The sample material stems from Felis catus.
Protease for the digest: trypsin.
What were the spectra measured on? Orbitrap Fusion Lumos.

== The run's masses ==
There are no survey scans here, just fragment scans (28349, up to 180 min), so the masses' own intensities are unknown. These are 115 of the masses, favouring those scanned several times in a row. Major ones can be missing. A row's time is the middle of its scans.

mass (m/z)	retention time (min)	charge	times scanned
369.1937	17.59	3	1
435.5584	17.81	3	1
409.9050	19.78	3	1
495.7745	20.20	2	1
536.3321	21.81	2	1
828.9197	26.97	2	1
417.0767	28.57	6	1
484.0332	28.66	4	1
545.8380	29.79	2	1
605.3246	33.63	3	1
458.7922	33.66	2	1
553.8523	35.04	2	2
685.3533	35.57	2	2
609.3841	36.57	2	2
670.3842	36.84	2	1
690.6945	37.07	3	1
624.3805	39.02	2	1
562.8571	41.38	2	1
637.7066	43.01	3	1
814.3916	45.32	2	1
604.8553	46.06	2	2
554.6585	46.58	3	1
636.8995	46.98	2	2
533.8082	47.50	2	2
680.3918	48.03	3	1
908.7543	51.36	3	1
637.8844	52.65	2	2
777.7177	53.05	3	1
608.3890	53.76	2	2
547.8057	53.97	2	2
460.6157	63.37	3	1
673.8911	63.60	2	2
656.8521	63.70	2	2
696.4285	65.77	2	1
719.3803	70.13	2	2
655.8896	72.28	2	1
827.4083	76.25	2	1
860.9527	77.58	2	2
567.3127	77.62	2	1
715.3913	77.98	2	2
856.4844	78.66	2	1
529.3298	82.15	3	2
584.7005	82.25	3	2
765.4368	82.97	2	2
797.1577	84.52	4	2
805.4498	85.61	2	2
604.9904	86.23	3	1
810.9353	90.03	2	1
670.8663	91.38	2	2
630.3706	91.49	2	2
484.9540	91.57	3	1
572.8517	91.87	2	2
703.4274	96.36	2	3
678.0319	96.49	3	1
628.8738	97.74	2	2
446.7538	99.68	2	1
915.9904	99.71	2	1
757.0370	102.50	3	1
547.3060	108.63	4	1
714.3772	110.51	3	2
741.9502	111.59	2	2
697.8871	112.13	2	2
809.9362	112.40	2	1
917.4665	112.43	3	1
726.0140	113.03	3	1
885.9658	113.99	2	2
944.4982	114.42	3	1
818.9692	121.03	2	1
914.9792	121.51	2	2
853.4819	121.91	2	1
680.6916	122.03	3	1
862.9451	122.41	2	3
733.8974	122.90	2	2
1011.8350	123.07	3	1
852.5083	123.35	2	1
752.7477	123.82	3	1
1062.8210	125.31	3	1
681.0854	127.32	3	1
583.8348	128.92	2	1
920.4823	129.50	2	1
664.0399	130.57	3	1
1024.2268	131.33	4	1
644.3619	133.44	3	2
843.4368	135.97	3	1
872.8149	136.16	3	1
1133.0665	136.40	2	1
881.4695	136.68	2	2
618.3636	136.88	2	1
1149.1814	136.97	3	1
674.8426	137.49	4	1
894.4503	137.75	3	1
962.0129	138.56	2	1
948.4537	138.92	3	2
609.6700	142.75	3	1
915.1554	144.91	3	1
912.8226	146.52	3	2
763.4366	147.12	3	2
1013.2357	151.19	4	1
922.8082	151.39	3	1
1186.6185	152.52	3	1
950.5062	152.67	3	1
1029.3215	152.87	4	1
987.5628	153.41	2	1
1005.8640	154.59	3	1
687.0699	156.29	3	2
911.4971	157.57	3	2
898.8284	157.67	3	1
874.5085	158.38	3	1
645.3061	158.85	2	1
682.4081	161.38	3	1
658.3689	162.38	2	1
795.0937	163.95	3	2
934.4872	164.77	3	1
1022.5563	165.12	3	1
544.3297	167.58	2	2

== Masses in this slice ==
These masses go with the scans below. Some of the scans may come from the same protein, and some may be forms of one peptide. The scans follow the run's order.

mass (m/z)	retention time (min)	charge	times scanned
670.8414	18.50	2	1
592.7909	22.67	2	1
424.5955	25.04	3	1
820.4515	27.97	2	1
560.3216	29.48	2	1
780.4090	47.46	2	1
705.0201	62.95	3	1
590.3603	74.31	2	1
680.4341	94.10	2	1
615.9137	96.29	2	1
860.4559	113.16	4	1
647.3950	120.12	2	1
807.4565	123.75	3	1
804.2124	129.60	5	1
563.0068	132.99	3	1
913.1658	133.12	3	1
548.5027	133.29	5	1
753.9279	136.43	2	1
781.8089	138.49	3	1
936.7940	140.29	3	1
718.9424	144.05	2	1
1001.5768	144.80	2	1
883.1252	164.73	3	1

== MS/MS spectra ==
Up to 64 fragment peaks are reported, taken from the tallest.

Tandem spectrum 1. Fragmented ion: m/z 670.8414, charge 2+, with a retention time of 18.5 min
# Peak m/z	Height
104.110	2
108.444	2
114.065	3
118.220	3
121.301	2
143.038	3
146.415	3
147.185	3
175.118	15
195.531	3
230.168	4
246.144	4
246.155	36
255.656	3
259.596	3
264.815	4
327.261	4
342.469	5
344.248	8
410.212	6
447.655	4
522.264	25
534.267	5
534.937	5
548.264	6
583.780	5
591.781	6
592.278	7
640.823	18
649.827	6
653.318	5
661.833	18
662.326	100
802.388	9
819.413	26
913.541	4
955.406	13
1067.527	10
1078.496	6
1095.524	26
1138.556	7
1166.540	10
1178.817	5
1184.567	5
Annotated peaks: 175.118 is y1; 230.168 is intact tag; 246.155 is y2; 410.212 is b6++; 522.264 is y4; 548.264 is b8++; 583.780 is b9++; 661.833 is precursor-H2O++; 662.326 is precursor-NH3++; 802.388 is b6-NH3; 819.413 is b6; 955.406 is y9; 1067.527 is a8; 1078.496 is b8-NH3; 1095.524 is b8
Sequence: [TMT6plex]-RSGSSDFEAR (probable)

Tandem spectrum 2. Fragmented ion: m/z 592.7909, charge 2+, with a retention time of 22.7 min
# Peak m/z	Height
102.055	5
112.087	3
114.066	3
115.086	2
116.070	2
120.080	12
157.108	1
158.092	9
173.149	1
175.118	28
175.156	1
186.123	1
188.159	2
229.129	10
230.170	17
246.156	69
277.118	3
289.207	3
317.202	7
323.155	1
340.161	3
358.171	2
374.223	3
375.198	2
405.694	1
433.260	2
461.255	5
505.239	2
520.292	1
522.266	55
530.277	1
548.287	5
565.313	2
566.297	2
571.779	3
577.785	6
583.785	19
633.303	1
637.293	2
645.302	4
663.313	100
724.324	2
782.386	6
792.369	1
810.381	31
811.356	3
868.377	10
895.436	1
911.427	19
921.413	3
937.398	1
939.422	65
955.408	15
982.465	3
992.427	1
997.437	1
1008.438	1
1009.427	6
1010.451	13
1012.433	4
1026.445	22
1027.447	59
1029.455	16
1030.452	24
Compared with scan 1, this peptide measures about 156.10 Da lighter. The peaks in common include that scan's y1, y2 and y4. Shifted by that mass: scan 1's b6 to 663.313 (b5 here), b8 to 939.422 (b7 here).
Annotated peaks: 102.055 is imm(E); 112.087 is imm(R-NH3); 120.080 is imm(F); 157.108 is y1-H2O; 158.092 is y1-NH3; 175.118 is y1; 229.129 is y2-NH3; 230.170 is intact tag; 246.156 is y2; 277.118 is int FE; 289.207 is a1; 317.202 is b1; 358.171 is y3-NH3; 374.223 is b2; 375.198 is y3; 433.260 is a3; 461.255 is b3; 505.239 is y4-NH3; 520.292 is a4; 522.266 is y4; 530.277 is b4-H2O; 548.287 is b4; 583.785 is precursor-H2O++; 637.293 is y5; 645.302 is b5-H2O; 663.313 is b5; 724.324 is y6; 782.386 is a6; 792.369 is b6-H2O; 810.381 is b6; 811.356 is y7; 868.377 is y8; 911.427 is a7; 921.413 is b7-H2O; 939.422 is b7
Sequence: [TMT6plex]-SGSSDFEAR (confident)

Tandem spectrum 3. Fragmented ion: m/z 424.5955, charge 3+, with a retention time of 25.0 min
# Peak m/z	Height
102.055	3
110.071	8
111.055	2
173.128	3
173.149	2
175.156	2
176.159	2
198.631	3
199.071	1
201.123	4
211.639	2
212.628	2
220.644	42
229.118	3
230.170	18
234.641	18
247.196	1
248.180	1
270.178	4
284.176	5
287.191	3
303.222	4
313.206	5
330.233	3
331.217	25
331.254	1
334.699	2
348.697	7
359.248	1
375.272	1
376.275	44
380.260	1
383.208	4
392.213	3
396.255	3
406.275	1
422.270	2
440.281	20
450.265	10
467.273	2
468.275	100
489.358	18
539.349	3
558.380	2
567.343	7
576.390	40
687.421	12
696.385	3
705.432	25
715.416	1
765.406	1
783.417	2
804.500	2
Annotated peaks: 102.055 is imm(E); 110.071 is imm(H); 173.128 is int SL-CO; 201.123 is int SL; 229.118 is int VE; 230.170 is intact tag; 234.641 is b2++; 284.176 is b3++; 303.222 is a1; 331.217 is b1; 348.697 is b4++; 359.248 is y1-NH3; 376.275 is y1; 383.208 is b5-H2O++; 392.213 is b5++; 440.281 is a2; 450.265 is b2-H2O; 468.275 is b2; 489.358 is y2; 539.349 is a3; 558.380 is y3-H2O; 567.343 is b3; 576.390 is y3; 687.421 is y4-H2O; 696.385 is b4; 705.432 is y4; 765.406 is b5-H2O; 783.417 is b5; 804.500 is y5
Sequence: [TMT6plex]-THVESLK[TMT6plex] (confident)

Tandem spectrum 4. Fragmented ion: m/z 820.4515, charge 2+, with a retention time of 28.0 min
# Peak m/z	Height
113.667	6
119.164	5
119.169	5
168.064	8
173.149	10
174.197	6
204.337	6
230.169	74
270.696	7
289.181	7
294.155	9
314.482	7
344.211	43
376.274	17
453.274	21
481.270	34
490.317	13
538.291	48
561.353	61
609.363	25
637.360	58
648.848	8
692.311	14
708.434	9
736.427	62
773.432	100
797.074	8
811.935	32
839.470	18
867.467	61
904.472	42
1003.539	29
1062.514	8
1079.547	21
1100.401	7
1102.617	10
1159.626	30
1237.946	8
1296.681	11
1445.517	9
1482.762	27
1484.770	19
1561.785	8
Annotated peaks: 230.169 is intact tag; 294.155 is int HGV; 344.211 is b1; 376.274 is y1; 453.274 is a2; 481.270 is b2; 490.317 is y2; 538.291 is b3; 561.353 is y3; 609.363 is a4; 637.360 is b4; 648.848 is y10++; 708.434 is a5; 736.427 is b5; 773.432 is y5; 811.935 is precursor-NH3++; 839.470 is a6; 867.467 is b6; 904.472 is y6; 1003.539 is y7; 1062.514 is b8-NH3; 1079.547 is b8; 1102.617 is y8; 1159.626 is y9; 1296.681 is y10
Sequence: [TMT6plex]-NHGVVMPDANK[TMT6plex] (confident)

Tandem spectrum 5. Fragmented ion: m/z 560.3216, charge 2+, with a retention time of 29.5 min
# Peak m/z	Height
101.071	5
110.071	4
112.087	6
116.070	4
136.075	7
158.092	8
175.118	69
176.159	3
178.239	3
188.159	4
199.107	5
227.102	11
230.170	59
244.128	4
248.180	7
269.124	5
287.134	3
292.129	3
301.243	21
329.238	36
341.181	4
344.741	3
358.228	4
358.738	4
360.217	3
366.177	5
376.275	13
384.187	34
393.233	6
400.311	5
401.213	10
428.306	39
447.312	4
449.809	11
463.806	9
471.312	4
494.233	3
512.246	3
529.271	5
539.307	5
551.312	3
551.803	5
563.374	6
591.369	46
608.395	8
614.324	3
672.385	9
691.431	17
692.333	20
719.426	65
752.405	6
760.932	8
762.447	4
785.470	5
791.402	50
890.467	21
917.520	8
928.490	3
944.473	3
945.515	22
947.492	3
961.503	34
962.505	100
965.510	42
Annotated peaks: 101.071 is imm(Q); 112.087 is imm(R-NH3); 136.075 is imm(Y); 158.092 is y1-NH3; 175.118 is y1; 199.107 is int PE-CO; 227.102 is int PE; 230.170 is intact tag; 287.134 is y2-NH3; 292.129 is int YQ; 301.243 is a1; 329.238 is b1; 384.187 is y3-NH3; 400.311 is a2; 401.213 is y3; 428.306 is b2; 512.246 is y4-NH3; 529.271 is y4; 551.312 is precursor-H2O++; 551.803 is precursor-NH3++; 563.374 is a3; 591.369 is b3; 691.431 is a4; 692.333 is y5; 719.426 is b4; 791.402 is y6; 917.520 is a6; 928.490 is b6-NH3; 945.515 is b6
Sequence: [TMT6plex]-VVYQPER (confident)

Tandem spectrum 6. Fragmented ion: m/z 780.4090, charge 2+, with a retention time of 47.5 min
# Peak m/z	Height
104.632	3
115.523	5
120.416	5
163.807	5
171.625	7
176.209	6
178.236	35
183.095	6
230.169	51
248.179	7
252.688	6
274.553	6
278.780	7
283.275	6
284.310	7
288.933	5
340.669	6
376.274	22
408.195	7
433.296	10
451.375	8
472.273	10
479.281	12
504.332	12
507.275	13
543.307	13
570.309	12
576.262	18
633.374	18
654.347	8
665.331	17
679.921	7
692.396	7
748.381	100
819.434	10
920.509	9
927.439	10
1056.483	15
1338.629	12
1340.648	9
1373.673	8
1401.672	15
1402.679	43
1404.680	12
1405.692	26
Annotated peaks: 230.169 is intact tag; 376.274 is y1; 433.296 is y2; 479.281 is a3; 504.332 is y3; 507.275 is b3; 633.374 is y4; 654.347 is b4; 819.434 is y6; 927.439 is b7; 1056.483 is b8
Sequence: [TMT6plex]-GGYFSGEQ[Deamidated]AGK[TMT6plex] (confident)

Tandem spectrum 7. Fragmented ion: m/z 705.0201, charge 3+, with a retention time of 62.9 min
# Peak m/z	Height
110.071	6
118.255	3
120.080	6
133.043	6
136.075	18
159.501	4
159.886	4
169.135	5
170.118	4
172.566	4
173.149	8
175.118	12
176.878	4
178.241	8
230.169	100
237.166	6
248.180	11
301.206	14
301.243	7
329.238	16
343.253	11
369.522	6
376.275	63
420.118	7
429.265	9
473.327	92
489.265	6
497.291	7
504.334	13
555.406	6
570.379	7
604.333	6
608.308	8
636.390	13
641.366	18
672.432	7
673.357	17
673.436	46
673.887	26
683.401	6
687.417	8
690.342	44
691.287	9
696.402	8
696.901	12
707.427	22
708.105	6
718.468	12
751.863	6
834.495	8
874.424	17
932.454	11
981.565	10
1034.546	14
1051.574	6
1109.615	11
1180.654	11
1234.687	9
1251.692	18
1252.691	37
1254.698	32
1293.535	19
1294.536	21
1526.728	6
Annotated peaks: 133.043 is imm(C(cam)); 136.075 is imm(Y); 230.169 is intact tag; 237.166 is y2++; 301.243 is a1; 329.238 is b1; 376.275 is y1; 420.118 is int GC[Carbamidomethyl]SD; 473.327 is y2; 489.265 is b2; 636.390 is y3; 690.342 is b4; 707.427 is y4; 874.424 is b6; 1293.535 is b10; 1294.536 is b10 13C
Sequence: [TMT6plex]-VC[Carbamidomethyl]SNPSGC[Carbamidomethyl]SDIAYPK[TMT6plex] (confident)

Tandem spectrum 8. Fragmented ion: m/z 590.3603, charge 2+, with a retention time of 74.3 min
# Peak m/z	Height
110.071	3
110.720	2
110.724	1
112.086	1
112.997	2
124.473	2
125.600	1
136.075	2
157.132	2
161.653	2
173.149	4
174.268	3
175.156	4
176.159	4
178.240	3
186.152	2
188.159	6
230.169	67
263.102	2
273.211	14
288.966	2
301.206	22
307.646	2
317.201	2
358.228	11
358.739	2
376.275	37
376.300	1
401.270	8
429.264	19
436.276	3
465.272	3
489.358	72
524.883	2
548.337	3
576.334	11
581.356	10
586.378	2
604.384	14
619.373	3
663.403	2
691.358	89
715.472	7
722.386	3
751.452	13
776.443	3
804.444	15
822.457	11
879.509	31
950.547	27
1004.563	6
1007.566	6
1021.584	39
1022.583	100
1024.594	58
Annotated peaks: 230.169 is intact tag; 263.102 is int FD; 273.211 is a1; 301.206 is b1; 358.228 is b2; 376.275 is y1; 401.270 is a3; 429.264 is b3; 489.358 is y2; 548.337 is a4; 576.334 is b4; 581.356 is precursor-H2O++; 586.378 is y3-H2O; 604.384 is y3; 691.358 is b5; 751.452 is y4; 776.443 is a6; 804.444 is b6; 879.509 is y6
Sequence: [TMT6plex]-AGAFDLK[TMT6plex] (confident)

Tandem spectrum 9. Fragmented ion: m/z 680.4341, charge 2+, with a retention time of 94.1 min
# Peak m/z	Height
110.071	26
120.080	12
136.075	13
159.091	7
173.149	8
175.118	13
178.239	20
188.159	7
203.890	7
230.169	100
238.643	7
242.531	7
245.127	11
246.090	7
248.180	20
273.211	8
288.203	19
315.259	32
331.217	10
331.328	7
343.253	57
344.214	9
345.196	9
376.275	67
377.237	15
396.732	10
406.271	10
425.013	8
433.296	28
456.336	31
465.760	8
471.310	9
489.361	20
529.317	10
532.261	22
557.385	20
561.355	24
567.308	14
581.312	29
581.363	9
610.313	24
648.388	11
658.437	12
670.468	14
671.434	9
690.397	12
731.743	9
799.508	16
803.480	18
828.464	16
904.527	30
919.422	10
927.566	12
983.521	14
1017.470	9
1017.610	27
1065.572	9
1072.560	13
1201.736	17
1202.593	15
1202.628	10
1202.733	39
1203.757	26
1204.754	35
Annotated peaks: 230.169 is intact tag; 315.259 is a1; 343.253 is b1; 376.275 is y1; 433.296 is y2; 456.336 is b2; 557.385 is b3; 561.355 is y3; 670.468 is b4; 690.397 is y4; 799.508 is b5; 803.480 is y5; 904.527 is y6; 927.566 is b6; 1017.610 is y7
Sequence: [TMT6plex]-LITLEQGK[TMT6plex] (confident)

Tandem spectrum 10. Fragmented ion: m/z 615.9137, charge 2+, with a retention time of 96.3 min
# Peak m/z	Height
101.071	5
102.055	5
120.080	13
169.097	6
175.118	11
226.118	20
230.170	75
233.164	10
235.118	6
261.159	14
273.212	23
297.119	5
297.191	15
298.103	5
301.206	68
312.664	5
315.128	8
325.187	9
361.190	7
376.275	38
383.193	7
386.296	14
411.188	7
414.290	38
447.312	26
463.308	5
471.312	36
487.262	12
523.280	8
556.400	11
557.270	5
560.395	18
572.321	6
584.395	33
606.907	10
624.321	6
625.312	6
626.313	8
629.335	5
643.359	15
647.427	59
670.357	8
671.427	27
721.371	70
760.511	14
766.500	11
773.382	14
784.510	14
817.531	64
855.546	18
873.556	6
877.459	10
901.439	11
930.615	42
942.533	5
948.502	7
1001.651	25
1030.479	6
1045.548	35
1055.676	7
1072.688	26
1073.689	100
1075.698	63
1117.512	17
Annotated peaks: 230.170 is intact tag; 273.212 is a1; 301.206 is b1; 376.275 is y1; 386.296 is a2; 414.290 is b2; 447.312 is y2; 471.312 is b3; 556.400 is a4; 560.395 is y3; 584.395 is b4; 606.907 is precursor-H2O++; 647.427 is y4; 671.427 is b5; 760.511 is y5; 766.500 is b6-H2O; 784.510 is b6; 817.531 is y6; 855.546 is b7; 930.615 is y7
Sequence: [TMT6plex]-AIGISLAK[TMT6plex] (confident)

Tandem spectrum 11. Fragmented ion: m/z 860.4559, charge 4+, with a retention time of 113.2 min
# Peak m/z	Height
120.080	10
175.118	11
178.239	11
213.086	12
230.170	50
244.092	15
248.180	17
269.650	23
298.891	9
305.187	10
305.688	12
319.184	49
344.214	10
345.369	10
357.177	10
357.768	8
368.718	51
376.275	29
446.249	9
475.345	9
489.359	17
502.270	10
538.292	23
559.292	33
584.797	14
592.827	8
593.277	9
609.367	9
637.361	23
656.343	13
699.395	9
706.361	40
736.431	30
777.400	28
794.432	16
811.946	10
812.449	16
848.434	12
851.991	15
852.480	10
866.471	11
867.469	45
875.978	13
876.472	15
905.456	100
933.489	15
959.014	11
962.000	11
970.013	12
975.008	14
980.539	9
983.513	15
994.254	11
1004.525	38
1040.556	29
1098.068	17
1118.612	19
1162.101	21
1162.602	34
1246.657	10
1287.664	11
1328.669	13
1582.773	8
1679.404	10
Annotated peaks: 120.080 is imm(F); 175.118 is y1; 213.086 is int PD; 230.170 is intact tag; 244.092 is int EN; 269.650 is b3++; 319.184 is b4++; 344.214 is b1; 368.718 is b5++; 502.270 is y5; 538.292 is b3; 559.292 is y6; 609.367 is a4; 637.361 is b4; 656.343 is b14+++; 706.361 is y7; 736.431 is b5; 777.400 is y8; 811.946 is b11++; 812.449 is b11++ 13C; 848.434 is y9; 867.469 is b6; 876.472 is b12++; 905.456 is y10; 933.489 is b13++; 975.008 is b14-H2O++; 1004.525 is y11; 1040.556 is b15++; 1287.664 is b20-NH3++
Sequence: [TMT6plex]-NHGVVMPDAN[Deamidated]K[TMT6plex]ENTLNQLVGAAFGAAGQR (possible); else [TMT6plex]-NHGVVMPDANK[TMT6plex]EN[Deamidated]TLNQLVGAAFGAAGQR (unlikely); else [TMT6plex]-NHGVVMPDANK[TMT6plex]ENTLN[Deamidated]QLVGAAFGAAGQR (unlikely); else [TMT6plex]-NHGVVMPDANK[TMT6plex]ENTLNQ[Deamidated]LVGAAFGAAGQR (unlikely)
Same sequence; the site is what is uncertain.

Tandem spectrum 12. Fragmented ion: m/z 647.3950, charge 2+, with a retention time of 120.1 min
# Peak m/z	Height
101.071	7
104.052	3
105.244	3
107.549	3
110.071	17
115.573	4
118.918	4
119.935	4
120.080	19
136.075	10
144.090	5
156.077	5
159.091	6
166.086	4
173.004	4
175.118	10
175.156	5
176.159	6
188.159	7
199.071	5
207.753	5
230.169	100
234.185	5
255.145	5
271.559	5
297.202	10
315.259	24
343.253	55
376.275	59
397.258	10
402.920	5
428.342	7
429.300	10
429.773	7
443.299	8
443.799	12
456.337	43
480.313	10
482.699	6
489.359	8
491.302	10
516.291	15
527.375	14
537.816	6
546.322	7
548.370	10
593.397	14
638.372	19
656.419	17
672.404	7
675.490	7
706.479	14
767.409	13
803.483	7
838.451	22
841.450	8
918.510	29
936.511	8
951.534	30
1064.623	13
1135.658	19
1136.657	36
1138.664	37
Annotated peaks: 120.080 is imm(F); 230.169 is intact tag; 315.259 is a1; 343.253 is b1; 376.275 is y1; 428.342 is a2; 456.337 is b2; 491.302 is y2; 527.375 is b3; 638.372 is y3; 656.419 is b4; 767.409 is y4; 803.483 is b5; 838.451 is y5; 918.510 is b6; 951.534 is y6
Sequence: [TMT6plex]-LLAEFDK[TMT6plex] (confident)

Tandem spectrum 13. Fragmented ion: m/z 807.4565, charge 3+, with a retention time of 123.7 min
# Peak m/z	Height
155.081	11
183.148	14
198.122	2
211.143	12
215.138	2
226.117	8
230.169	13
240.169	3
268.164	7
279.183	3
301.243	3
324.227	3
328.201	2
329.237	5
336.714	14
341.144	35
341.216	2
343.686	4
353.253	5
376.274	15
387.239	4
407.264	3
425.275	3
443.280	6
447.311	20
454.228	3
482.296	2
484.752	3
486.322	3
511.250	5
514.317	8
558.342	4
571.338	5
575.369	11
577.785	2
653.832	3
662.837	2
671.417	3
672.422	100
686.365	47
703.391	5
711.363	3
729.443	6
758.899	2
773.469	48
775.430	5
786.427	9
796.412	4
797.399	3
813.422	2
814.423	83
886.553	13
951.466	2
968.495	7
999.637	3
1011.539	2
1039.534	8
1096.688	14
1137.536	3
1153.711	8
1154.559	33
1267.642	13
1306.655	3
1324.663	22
Annotated peaks: 155.081 is int PG; 183.148 is int PL-CO; 198.122 is int QP-CO; 211.143 is int PL; 215.138 is int IT; 226.117 is int QP; 230.169 is intact tag; 268.164 is int LGP; 301.243 is a1; 324.227 is int PLI; 328.201 is y4-NH3++; 329.237 is b1; 336.714 is y4++; 341.144 is int DQP; 376.274 is y1; 387.239 is y5++; 425.275 is int PLIT; 443.280 is b2; 447.311 is y2; 454.228 is int PGADL; 486.322 is a3; 511.250 is int PGADLG; 514.317 is b3; 558.342 is y3-NH3; 571.338 is b4; 575.369 is y3; 672.422 is y4; 686.365 is b5; 773.469 is y5; 786.427 is a6; 796.412 is b6-H2O; 797.399 is b6-NH3; 814.423 is b6; 886.553 is y6; 951.466 is b8-NH3; 968.495 is b8; 999.637 is y7; 1011.539 is a9; 1039.534 is b9; 1096.688 is y8; 1137.536 is b10-NH3; 1153.711 is y9; 1154.559 is b10; 1267.642 is b11; 1306.655 is b12-H2O; 1324.663 is b12
Sequence: [TMT6plex]-VNAGDQPGADLGPLITPQAK[TMT6plex] (confident)

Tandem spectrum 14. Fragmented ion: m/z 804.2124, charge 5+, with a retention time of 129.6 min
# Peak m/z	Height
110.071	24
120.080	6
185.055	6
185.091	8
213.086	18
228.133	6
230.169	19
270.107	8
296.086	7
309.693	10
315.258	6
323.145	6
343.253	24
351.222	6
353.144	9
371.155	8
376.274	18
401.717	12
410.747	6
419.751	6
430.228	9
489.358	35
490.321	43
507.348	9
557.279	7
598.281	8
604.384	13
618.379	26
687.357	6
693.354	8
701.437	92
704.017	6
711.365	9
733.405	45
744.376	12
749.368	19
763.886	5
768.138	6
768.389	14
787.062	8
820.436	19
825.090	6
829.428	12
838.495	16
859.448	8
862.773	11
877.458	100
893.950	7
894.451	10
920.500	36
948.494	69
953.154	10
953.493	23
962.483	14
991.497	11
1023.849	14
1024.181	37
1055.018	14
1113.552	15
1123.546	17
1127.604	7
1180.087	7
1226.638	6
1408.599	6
Annotated peaks: 110.071 is imm(H); 120.080 is imm(F); 185.091 is int PD-CO; 213.086 is int PD; 228.133 is int LN; 230.169 is intact tag; 270.107 is int PDG; 315.258 is a1; 323.145 is int HGQ; 343.253 is b1; 351.222 is y4++; 371.155 is int PDGT; 376.274 is y1; 410.747 is y5-H2O++; 419.751 is y5++; 489.358 is y2; 490.321 is b2; 557.279 is y7++; 598.281 is int PDGTLN; 604.384 is y3; 618.379 is b3; 687.357 is y9++; 701.437 is y4; 733.405 is b4; 744.376 is y10++; 749.368 is y17+++; 787.062 is y18+++; 820.436 is b5; 829.428 is y12++; 838.495 is y5; 859.448 is b6-H2O; 862.773 is y20+++; 877.458 is b6; 893.950 is y13++; 894.451 is y13++ 13C; 920.500 is a7; 948.494 is b7; 953.154 is y23+++; 953.493 is y23+++ 13C; 962.483 is y14++; 991.497 is y24+++; 1023.849 is y25+++; 1024.181 is y25+++ 13C; 1055.018 is y16++; 1113.552 is y7; 1123.546 is y17++; 1180.087 is y18++; 1226.638 is y8
Sequence: [TMT6plex]-LFQDSGAPDGTLNIIHGQHEAVNFIC[Carbamidomethyl]DHPDIK[TMT6plex] (confident)

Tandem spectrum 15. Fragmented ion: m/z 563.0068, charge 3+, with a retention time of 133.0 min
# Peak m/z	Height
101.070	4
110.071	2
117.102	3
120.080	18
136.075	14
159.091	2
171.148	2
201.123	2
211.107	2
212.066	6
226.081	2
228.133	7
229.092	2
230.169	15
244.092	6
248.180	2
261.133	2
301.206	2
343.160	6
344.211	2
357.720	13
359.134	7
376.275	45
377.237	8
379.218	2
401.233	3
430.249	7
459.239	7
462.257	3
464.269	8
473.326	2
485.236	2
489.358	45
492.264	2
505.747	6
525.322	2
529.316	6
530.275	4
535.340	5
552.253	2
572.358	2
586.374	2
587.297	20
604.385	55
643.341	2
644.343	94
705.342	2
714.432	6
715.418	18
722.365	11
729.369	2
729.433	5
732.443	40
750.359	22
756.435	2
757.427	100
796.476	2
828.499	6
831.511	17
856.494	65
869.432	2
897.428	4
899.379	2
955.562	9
Annotated peaks: 101.070 is imm(Q); 228.133 is int VQ; 230.169 is intact tag; 244.092 is int QD; 301.206 is b1; 343.160 is int VQD; 357.720 is y4-H2O++; 376.275 is y1; 430.249 is b2; 489.358 is y2; 529.316 is b3; 586.374 is y3-H2O; 604.385 is y3; 644.343 is b4; 714.432 is y4-H2O; 715.418 is y4-NH3; 729.433 is a5; 732.443 is y4; 757.427 is b5; 828.499 is a6; 831.511 is y5; 856.494 is b6; 955.562 is b7
Sequence: [TMT6plex]-AEVDLVVQDLK[TMT6plex] (confident)

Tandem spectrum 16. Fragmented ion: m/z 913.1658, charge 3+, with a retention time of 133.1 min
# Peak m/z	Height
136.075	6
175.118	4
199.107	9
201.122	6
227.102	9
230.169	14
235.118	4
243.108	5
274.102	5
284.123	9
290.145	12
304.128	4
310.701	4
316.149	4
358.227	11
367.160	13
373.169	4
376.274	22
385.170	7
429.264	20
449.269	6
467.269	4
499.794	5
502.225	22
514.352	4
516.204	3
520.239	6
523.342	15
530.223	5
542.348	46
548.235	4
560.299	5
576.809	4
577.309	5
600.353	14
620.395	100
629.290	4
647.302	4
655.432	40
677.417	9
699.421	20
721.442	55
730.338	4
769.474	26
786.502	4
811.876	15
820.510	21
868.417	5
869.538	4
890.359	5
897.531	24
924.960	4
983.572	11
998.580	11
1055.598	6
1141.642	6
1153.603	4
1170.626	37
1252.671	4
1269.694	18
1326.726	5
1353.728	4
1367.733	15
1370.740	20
Annotated peaks: 136.075 is imm(Y); 199.107 is int TP; 201.122 is int VT; 227.102 is int PE; 230.169 is intact tag; 243.108 is int NQ; 274.102 is int TGD; 284.123 is int PEG; 310.701 is y3++; 316.149 is int DVT; 358.227 is b1; 373.169 is int TGDV; 376.274 is y1; 385.170 is int TPEG; 429.264 is b2; 514.352 is a3; 523.342 is y2; 542.348 is b3; 548.235 is int PEGTY; 620.395 is y3; 647.302 is int PEGTYV; 655.432 is b4; 721.442 is y4; 769.474 is b5; 820.510 is y5; 869.538 is a6; 897.531 is b6; 983.572 is y6; 998.580 is b7; 1055.598 is b8; 1141.642 is y8; 1153.603 is b9-NH3; 1170.626 is b9; 1252.671 is b10-NH3; 1269.694 is b10; 1367.733 is y10; 1370.740 is b11
Sequence: [TMT6plex]-QALLNQTGDVTPEGTYVTPFK[TMT6plex] (confident)
Probable second peptide in the scan: [TMT6plex]-LQEVPHEGPMC[Carbamidomethyl]DLLWSDPDDR (3+), giving 175.118 is y1; 290.145 is y2; 502.225 is y4; 600.353 is b3; 699.421 is b4; 890.359 is y7

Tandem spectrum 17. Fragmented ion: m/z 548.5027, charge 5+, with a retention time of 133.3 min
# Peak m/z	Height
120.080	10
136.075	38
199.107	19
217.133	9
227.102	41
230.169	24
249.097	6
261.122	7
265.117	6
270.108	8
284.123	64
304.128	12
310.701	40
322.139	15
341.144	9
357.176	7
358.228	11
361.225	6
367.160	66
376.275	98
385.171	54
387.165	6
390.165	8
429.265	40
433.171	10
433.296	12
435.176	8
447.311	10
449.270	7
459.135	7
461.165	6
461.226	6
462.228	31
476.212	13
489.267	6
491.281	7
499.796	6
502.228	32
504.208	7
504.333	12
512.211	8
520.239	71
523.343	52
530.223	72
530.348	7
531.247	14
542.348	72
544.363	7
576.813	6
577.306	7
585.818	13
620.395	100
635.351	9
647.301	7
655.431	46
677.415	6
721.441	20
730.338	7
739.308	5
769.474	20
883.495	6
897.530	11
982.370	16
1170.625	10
Annotated peaks: 120.080 is imm(F); 136.075 is imm(Y); 199.107 is int TP; 227.102 is int PE; 230.169 is intact tag; 265.117 is int TY; 284.123 is int PEG; 304.128 is int GTY-H2O; 310.701 is y3++; 322.139 is int GTY; 358.228 is b1; 361.225 is y4++; 376.275 is y1; 385.171 is int TPEG; 429.265 is b2; 523.343 is y2; 542.348 is b3; 620.395 is y3; 647.301 is int PEGTYV; 655.431 is b4; 721.441 is y4; 769.474 is b5; 897.530 is b6; 1170.625 is b9
Sequence: [TMT6plex]-QALLNQTGDVTPEGTYVTPFK[TMT6plex] at M+1 (confident)

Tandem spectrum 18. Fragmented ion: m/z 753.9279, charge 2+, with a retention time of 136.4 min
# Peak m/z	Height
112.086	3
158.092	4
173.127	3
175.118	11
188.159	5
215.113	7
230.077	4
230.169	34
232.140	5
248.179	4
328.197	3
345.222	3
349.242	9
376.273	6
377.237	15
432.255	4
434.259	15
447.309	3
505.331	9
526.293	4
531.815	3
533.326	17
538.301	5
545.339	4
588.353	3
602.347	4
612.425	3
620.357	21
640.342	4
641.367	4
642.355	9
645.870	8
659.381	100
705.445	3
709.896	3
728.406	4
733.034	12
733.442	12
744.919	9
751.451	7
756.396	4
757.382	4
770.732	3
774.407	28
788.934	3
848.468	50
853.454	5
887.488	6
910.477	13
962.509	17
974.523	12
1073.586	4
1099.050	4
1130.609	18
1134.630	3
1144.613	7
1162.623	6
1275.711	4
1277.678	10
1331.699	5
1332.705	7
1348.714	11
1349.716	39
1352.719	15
Annotated peaks: 112.086 is imm(R-NH3); 158.092 is y1-NH3; 175.118 is y1; 215.113 is y2-NH3; 230.077 is int N[Deamidated]N; 230.169 is intact tag; 232.140 is y2; 328.197 is y3-NH3; 345.222 is y3; 349.242 is a1; 377.237 is b1; 432.255 is y4; 434.259 is b2; 505.331 is a3; 533.326 is b3; 545.339 is y5; 602.347 is b4-H2O; 620.357 is b4; 641.367 is y6-H2O; 642.355 is y6-NH3; 659.381 is y6; 705.445 is a5; 733.442 is b5; 744.919 is precursor-H2O++; 756.396 is y7-H2O; 757.382 is y7-NH3; 774.407 is y7; 848.468 is b6; 887.488 is y8; 962.509 is b7; 974.523 is y9; 1073.586 is y10; 1130.609 is y11; 1134.630 is a9; 1144.613 is b9-H2O; 1162.623 is b9; 1275.711 is b10
Sequence: [TMT6plex]-FGVSLN[Deamidated]NLSIGR (confident)

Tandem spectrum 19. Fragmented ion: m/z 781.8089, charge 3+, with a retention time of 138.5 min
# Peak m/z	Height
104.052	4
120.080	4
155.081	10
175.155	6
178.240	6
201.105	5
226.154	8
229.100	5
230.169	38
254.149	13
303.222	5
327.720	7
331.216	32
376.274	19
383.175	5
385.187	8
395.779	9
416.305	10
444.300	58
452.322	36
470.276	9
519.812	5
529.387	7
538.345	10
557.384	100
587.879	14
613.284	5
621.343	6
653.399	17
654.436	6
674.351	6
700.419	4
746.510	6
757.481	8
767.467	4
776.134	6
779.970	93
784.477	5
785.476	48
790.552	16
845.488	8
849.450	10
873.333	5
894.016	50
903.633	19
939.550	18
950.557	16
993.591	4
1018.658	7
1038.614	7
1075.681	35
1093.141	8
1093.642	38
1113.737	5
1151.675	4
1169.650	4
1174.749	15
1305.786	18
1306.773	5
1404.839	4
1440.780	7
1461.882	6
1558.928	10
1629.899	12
Annotated peaks: 104.052 is imm(M); 155.081 is int PG; 201.105 is int PM-CO; 229.100 is int PM; 230.169 is intact tag; 254.149 is int PGV; 303.222 is a1; 331.216 is b1; 376.274 is y1; 383.175 is int PMPG; 385.187 is int MPGV; 395.779 is y3++; 416.305 is a2; 444.300 is b2; 452.322 is y4++; 529.387 is a3; 538.345 is y6++; 557.384 is b3; 587.879 is y7++; 613.284 is int PMPGVM; 653.399 is y8++; 654.436 is b4; 757.481 is a5; 767.467 is b5-H2O; 776.134 is precursor-NH3+++; 779.970 is y11++; 785.476 is b5; 790.552 is y3; 845.488 is y12++; 894.016 is y13++; 903.633 is y4; 939.550 is b7; 950.557 is y14++; 1018.658 is y5; 1038.614 is b8; 1075.681 is y6; 1169.650 is b9; 1174.749 is y7; 1305.786 is y8; 1440.780 is b12; 1461.882 is y10; 1558.928 is y11
Sequence: [TMT6plex]-TLLPMPGVMVGDIGK[TMT6plex]K[TMT6plex] (confident)

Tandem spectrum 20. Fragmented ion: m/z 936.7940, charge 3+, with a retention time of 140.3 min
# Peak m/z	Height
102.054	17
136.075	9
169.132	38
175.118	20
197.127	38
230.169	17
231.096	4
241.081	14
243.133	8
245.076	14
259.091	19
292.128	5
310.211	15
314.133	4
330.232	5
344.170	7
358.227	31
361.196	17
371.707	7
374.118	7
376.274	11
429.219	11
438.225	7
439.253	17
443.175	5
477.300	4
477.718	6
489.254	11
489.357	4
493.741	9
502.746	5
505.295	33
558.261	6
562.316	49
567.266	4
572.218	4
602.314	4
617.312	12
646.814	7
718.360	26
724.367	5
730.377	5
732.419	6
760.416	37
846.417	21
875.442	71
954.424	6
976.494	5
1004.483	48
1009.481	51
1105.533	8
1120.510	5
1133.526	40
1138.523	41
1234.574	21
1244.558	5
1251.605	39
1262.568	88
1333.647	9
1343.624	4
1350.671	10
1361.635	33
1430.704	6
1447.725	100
Annotated peaks: 102.054 is imm(E); 136.075 is imm(Y); 169.132 is int VP-CO; 175.118 is y1; 197.127 is int VP; 230.169 is intact tag; 231.096 is int EE-CO; 241.081 is int EE-H2O; 243.133 is int LE; 245.076 is int DE; 259.091 is int EE; 292.128 is int YQ; 310.211 is int PVL; 314.133 is int PTD; 330.232 is a1; 344.170 is y2-NH3; 358.227 is b1; 361.196 is y2; 374.118 is int DEE; 439.253 is int PVLE; 443.175 is int PTDE; 477.300 is a2; 489.254 is y3; 505.295 is b2; 562.316 is b3; 572.218 is int PTDEE; 602.314 is int PVLEY; 617.312 is y4; 718.360 is y5; 724.367 is y11++; 730.377 is int PVLEYQ; 732.419 is a5; 760.416 is b5; 846.417 is y6; 875.442 is b6; 976.494 is a7; 1004.483 is b7; 1009.481 is y7; 1105.533 is a8; 1120.510 is y8-H2O; 1133.526 is b8; 1138.523 is y8; 1234.574 is y9-NH3; 1244.558 is b9-H2O; 1251.605 is y9; 1262.568 is b9; 1333.647 is y10-NH3; 1343.624 is b10-H2O; 1350.671 is y10; 1361.635 is b10; 1430.704 is y11-NH3; 1447.725 is y11
Sequence: [TMT6plex]-QFGPTDEEEVPVLEYQTQQWR (confident)

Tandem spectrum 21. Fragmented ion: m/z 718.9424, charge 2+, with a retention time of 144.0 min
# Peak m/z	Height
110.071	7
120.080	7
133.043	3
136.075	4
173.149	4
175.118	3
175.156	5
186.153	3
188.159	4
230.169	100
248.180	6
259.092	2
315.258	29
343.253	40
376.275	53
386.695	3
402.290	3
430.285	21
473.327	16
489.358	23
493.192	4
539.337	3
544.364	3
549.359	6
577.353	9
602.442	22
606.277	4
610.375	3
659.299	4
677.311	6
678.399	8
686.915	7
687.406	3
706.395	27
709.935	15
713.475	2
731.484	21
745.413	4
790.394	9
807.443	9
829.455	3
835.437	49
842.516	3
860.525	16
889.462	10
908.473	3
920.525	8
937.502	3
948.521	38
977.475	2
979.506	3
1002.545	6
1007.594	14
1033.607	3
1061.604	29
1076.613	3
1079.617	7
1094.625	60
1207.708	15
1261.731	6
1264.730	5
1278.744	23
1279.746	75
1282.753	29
Annotated peaks: 120.080 is imm(F); 230.169 is intact tag; 259.092 is int EE; 315.258 is a1; 343.253 is b1; 376.275 is y1; 402.290 is a2; 430.285 is b2; 489.358 is y2; 493.192 is int SFEE; 549.359 is a3; 577.353 is b3; 602.442 is y3; 678.399 is a4; 706.395 is b4; 709.935 is precursor-H2O++; 713.475 is y4-H2O; 731.484 is y4; 807.443 is a5; 835.437 is b5; 842.516 is y5-H2O; 860.525 is y5; 920.525 is a6; 948.521 is b6; 1007.594 is y6; 1033.607 is a7; 1061.604 is b7; 1076.613 is y7-H2O; 1094.625 is y7
Sequence: [TMT6plex]-ISFEELLK[TMT6plex] (confident)

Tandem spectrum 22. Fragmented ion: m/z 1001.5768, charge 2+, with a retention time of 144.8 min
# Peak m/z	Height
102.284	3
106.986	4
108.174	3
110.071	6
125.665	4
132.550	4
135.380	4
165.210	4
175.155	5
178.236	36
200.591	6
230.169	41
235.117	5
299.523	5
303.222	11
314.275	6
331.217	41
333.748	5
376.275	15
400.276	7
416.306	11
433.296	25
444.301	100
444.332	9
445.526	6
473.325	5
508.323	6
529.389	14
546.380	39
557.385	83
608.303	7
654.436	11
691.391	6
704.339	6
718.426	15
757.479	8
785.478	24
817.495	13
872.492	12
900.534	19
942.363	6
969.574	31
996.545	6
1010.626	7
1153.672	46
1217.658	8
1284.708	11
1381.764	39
Compared with scan 19, the neutral mass is about 341.27 Da lighter. Recurring here: scan 19's b1, b2, b3, b4, b5 and y1.
Annotated peaks: 230.169 is intact tag; 303.222 is a1; 331.217 is b1; 376.275 is y1; 416.306 is a2; 433.296 is y2; 444.301 is b2; 529.389 is a3; 546.380 is y3; 557.385 is b3; 654.436 is b4; 718.426 is y5; 757.479 is a5; 785.478 is b5; 817.495 is y6; 900.534 is y7-CH4SO; 969.574 is precursor-CH4SO++; 1153.672 is y10-CH4SO; 1284.708 is y11-CH4SO; 1381.764 is y12-CH4SO
Sequence: [TMT6plex]-TLLPMPGVM[Oxidation]VGDIGK[TMT6plex] (confident)

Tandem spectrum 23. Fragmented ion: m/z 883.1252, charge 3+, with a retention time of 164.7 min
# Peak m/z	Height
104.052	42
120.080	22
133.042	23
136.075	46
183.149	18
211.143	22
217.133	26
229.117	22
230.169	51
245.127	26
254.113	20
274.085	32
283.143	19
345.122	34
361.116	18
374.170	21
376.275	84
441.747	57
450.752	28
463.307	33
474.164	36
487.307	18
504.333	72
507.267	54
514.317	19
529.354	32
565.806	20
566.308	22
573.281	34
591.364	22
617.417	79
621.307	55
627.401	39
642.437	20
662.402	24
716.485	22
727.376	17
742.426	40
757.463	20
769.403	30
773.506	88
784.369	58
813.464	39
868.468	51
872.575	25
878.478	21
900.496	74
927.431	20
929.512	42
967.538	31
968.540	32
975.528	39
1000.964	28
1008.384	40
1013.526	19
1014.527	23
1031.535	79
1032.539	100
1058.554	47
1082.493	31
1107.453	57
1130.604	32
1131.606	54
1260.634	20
Annotated peaks: 120.080 is imm(F); 133.042 is imm(C(cam)); 136.075 is imm(Y); 230.169 is intact tag; 274.085 is b2; 345.122 is b3; 361.116 is int C[Carbamidomethyl]AE; 376.275 is y1; 474.164 is b4; 487.307 is y2-NH3; 504.333 is y2; 617.417 is y3; 716.485 is y4; 773.506 is y5; 872.575 is y6; 1008.384 is b8; 1107.453 is b9
Sequence: [Acetyl]-AC[Carbamidomethyl]AEYSFHVPSLEELVGVLQK[TMT6plex] (confident)

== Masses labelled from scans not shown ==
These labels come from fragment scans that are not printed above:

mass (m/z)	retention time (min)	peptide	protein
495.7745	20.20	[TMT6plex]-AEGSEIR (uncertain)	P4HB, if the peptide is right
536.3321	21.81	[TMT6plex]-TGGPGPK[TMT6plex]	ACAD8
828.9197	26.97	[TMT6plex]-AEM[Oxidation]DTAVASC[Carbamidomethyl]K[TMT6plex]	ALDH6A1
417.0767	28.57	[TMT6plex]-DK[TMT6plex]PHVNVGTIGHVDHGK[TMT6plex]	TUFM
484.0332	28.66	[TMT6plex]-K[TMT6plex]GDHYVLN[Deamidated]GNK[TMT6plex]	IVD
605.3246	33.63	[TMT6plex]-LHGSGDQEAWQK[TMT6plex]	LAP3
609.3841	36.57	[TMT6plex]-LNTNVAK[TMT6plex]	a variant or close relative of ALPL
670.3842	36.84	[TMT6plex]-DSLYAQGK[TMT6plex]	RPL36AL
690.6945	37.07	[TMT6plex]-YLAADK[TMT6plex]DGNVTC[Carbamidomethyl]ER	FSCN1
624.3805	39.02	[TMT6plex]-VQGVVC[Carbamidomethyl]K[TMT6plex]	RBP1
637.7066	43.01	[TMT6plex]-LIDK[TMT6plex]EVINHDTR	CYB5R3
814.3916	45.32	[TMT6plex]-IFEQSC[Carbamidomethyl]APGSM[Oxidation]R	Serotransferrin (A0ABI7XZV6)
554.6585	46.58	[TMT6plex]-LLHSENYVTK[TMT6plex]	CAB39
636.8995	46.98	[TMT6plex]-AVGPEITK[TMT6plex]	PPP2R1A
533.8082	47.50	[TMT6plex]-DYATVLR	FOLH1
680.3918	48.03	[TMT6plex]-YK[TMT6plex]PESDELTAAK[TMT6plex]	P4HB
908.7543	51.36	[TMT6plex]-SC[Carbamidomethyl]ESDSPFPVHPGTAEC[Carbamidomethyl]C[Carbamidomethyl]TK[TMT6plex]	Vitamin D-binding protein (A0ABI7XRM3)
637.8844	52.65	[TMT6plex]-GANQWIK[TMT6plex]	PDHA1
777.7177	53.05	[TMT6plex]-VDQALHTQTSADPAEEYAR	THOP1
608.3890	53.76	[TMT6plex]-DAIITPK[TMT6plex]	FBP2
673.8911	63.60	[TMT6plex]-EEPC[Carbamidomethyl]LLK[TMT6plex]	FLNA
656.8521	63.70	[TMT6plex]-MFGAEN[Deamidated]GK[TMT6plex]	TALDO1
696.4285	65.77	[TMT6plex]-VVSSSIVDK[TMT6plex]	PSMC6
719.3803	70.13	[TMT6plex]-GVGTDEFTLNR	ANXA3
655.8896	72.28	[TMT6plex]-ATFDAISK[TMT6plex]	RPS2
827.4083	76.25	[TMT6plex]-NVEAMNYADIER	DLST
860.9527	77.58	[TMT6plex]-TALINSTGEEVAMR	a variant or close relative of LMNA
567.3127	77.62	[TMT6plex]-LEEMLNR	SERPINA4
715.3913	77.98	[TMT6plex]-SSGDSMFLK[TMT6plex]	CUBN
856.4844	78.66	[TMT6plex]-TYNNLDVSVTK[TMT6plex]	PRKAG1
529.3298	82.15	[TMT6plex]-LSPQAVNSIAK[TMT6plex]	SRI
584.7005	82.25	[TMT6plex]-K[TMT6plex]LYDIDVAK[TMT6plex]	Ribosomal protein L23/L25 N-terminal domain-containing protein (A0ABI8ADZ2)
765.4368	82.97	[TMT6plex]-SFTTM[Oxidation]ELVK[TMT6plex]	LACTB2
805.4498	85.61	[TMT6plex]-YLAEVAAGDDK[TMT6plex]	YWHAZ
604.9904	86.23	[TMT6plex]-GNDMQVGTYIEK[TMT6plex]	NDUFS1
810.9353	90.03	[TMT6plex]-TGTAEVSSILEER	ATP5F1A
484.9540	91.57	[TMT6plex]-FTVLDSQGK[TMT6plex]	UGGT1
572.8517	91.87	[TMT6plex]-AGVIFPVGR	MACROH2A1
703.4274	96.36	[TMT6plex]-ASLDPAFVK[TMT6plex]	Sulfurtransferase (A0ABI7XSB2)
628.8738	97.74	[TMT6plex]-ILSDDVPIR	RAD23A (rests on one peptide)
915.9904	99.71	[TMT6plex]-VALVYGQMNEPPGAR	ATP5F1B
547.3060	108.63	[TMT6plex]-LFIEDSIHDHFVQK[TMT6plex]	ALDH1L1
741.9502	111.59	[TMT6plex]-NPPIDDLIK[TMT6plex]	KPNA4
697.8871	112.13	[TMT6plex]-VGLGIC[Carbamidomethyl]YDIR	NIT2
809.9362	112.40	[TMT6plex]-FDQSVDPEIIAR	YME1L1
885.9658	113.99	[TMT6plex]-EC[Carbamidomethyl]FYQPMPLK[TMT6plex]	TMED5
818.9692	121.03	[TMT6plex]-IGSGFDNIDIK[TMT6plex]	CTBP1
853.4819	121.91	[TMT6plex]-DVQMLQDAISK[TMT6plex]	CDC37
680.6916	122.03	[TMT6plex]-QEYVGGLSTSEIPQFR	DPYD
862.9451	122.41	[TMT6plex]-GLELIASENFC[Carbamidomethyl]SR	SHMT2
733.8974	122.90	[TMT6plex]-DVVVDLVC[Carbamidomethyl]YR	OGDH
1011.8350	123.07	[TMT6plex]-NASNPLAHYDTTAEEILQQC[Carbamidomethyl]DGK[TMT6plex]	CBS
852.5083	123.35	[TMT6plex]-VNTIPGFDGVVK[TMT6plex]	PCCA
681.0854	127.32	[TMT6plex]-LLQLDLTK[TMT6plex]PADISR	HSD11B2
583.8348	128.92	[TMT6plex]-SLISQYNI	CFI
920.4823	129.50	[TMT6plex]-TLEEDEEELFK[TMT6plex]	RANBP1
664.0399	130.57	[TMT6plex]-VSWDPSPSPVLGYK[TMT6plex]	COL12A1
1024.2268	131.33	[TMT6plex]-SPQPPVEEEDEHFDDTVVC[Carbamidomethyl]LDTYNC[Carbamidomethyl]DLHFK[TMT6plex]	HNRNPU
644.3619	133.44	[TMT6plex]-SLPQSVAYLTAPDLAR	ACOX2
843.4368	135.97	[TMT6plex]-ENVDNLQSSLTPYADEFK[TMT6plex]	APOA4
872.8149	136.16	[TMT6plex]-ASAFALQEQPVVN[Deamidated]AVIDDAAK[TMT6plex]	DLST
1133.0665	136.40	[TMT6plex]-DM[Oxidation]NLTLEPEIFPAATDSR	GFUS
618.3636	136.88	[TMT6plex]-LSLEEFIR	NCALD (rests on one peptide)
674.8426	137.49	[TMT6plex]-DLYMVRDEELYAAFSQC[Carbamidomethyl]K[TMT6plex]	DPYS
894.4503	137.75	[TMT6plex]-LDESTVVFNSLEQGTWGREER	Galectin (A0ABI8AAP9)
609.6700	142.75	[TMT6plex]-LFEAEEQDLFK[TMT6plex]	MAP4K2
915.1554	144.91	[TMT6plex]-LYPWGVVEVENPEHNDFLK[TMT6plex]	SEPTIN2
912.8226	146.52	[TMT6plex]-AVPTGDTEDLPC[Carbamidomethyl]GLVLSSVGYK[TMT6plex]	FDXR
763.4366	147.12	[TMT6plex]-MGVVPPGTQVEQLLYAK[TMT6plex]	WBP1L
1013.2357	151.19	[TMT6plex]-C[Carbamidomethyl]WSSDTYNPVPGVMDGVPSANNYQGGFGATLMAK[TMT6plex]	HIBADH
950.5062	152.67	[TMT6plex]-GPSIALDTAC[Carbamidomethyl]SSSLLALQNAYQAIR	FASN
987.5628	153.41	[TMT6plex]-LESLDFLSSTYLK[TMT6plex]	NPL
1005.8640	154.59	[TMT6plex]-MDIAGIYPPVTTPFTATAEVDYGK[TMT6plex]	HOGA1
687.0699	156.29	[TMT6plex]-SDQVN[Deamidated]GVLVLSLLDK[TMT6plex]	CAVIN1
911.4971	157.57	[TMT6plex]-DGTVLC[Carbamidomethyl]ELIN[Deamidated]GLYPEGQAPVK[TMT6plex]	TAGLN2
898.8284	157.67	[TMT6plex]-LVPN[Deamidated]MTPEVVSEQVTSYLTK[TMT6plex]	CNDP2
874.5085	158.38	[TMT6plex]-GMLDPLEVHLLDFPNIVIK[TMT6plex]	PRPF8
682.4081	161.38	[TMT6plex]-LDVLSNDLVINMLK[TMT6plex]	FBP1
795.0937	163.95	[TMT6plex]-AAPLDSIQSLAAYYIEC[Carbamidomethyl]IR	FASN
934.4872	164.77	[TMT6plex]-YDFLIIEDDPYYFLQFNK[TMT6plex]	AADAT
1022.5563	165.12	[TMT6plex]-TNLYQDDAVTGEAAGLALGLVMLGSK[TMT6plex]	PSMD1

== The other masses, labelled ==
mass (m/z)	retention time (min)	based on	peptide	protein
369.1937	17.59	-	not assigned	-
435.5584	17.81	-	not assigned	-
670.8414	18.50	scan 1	[TMT6plex]-RSGSSDFEAR	ACOX3
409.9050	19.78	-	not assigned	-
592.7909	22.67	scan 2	[TMT6plex]-SGSSDFEAR	ACOX3
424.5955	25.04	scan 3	[TMT6plex]-THVESLK[TMT6plex]	ACOX3
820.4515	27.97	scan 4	[TMT6plex]-NHGVVMPDANK[TMT6plex]	ALDH6A1
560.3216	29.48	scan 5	[TMT6plex]-VVYQPER	MSRA
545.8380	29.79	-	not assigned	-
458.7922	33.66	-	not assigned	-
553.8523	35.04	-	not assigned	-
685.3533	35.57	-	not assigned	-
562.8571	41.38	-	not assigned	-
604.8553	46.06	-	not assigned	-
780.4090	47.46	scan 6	[TMT6plex]-GGYFSGEQ[Deamidated]AGK[TMT6plex]	ACOX3
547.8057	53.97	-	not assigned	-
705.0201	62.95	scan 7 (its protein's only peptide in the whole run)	[TMT6plex]-VC[Carbamidomethyl]SNPSGC[Carbamidomethyl]SDIAYPK[TMT6plex]	SLC5A11 (rests on one peptide)
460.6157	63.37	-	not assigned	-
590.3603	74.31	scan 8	[TMT6plex]-AGAFDLK[TMT6plex]	ALAD
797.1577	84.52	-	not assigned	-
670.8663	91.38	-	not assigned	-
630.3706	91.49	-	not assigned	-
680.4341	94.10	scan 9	[TMT6plex]-LITLEQGK[TMT6plex]	ALDH6A1
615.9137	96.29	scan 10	[TMT6plex]-AIGISLAK[TMT6plex]	AUH
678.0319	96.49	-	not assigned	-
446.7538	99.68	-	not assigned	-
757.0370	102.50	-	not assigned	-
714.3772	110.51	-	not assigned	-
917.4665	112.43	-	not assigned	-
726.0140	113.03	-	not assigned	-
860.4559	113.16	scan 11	[TMT6plex]-NHGVVMPDAN[Deamidated]K[TMT6plex]ENTLNQLVGAAFGAAGQR (only a guess)	ALDH6A1, if the peptide is right
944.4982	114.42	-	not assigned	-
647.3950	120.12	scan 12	[TMT6plex]-LLAEFDK[TMT6plex]	SCLY
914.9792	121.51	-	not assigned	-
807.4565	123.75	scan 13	[TMT6plex]-VNAGDQPGADLGPLITPQAK[TMT6plex]	ALDH6A1
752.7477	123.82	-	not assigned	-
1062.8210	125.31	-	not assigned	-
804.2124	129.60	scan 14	[TMT6plex]-LFQDSGAPDGTLNIIHGQHEAVNFIC[Carbamidomethyl]DHPDIK[TMT6plex]	ALDH6A1
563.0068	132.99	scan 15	[TMT6plex]-AEVDLVVQDLK[TMT6plex]	SCLY
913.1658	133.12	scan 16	[TMT6plex]-QALLNQTGDVTPEGTYVTPFK[TMT6plex]	ACOX3
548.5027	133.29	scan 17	[TMT6plex]-QALLNQTGDVTPEGTYVTPFK[TMT6plex] at M+1	ACOX3
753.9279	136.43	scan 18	[TMT6plex]-FGVSLN[Deamidated]NLSIGR	ACOX3
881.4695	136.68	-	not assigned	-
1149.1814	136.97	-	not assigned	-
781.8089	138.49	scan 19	[TMT6plex]-TLLPMPGVMVGDIGK[TMT6plex]K[TMT6plex]	ACOX3
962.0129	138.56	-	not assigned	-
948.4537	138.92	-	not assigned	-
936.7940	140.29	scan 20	[TMT6plex]-QFGPTDEEEVPVLEYQTQQWR	ACOX3
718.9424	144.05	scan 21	[TMT6plex]-ISFEELLK[TMT6plex]	MSRA
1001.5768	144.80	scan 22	[TMT6plex]-TLLPMPGVM[Oxidation]VGDIGK[TMT6plex]	ACOX3
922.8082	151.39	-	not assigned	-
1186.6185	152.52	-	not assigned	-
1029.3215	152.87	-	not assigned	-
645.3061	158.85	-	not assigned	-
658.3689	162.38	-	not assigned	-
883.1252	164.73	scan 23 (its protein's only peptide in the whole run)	[Acetyl]-AC[Carbamidomethyl]AEYSFHVPSLEELVGVLQK[TMT6plex]	CD1H11orf54 (rests on one peptide)
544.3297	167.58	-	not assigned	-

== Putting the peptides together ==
- Scans 1, 2, 3, 6, 16, 17, 18, 19, 20 and 22: 9 peptides of Acyl-coenzyme A oxidase (ACOX3, A0ABI7Z2U2). These scans cover residues 235-250, 271-291, 297-308, 335-355, 538-547, 610-620 and 691-697 of its 700 residues.
- Scans 4, 9, 13 and 14: 4 peptides of methylmalonate-semialdehyde dehydrogenase (CoA acylating) (ALDH6A1, A0ABI8AAA9). These scans cover residues 157-164, 259-290, 323-333 and 380-399 of its 570 residues. Scan 11 may belong here too.
- Scans 5 and 21: 2 peptides of peptide-methionine (S)-S-oxide reductase (MSRA, A0ABI7ZFZ3). These scans cover residues 119-133 of its 246 residues.
- Scans 12 and 15: 2 peptides of Selenocysteine lyase (SCLY, A0ABI7X0A7). These scans cover residues 325-331 and 416-426 of its 442 residues.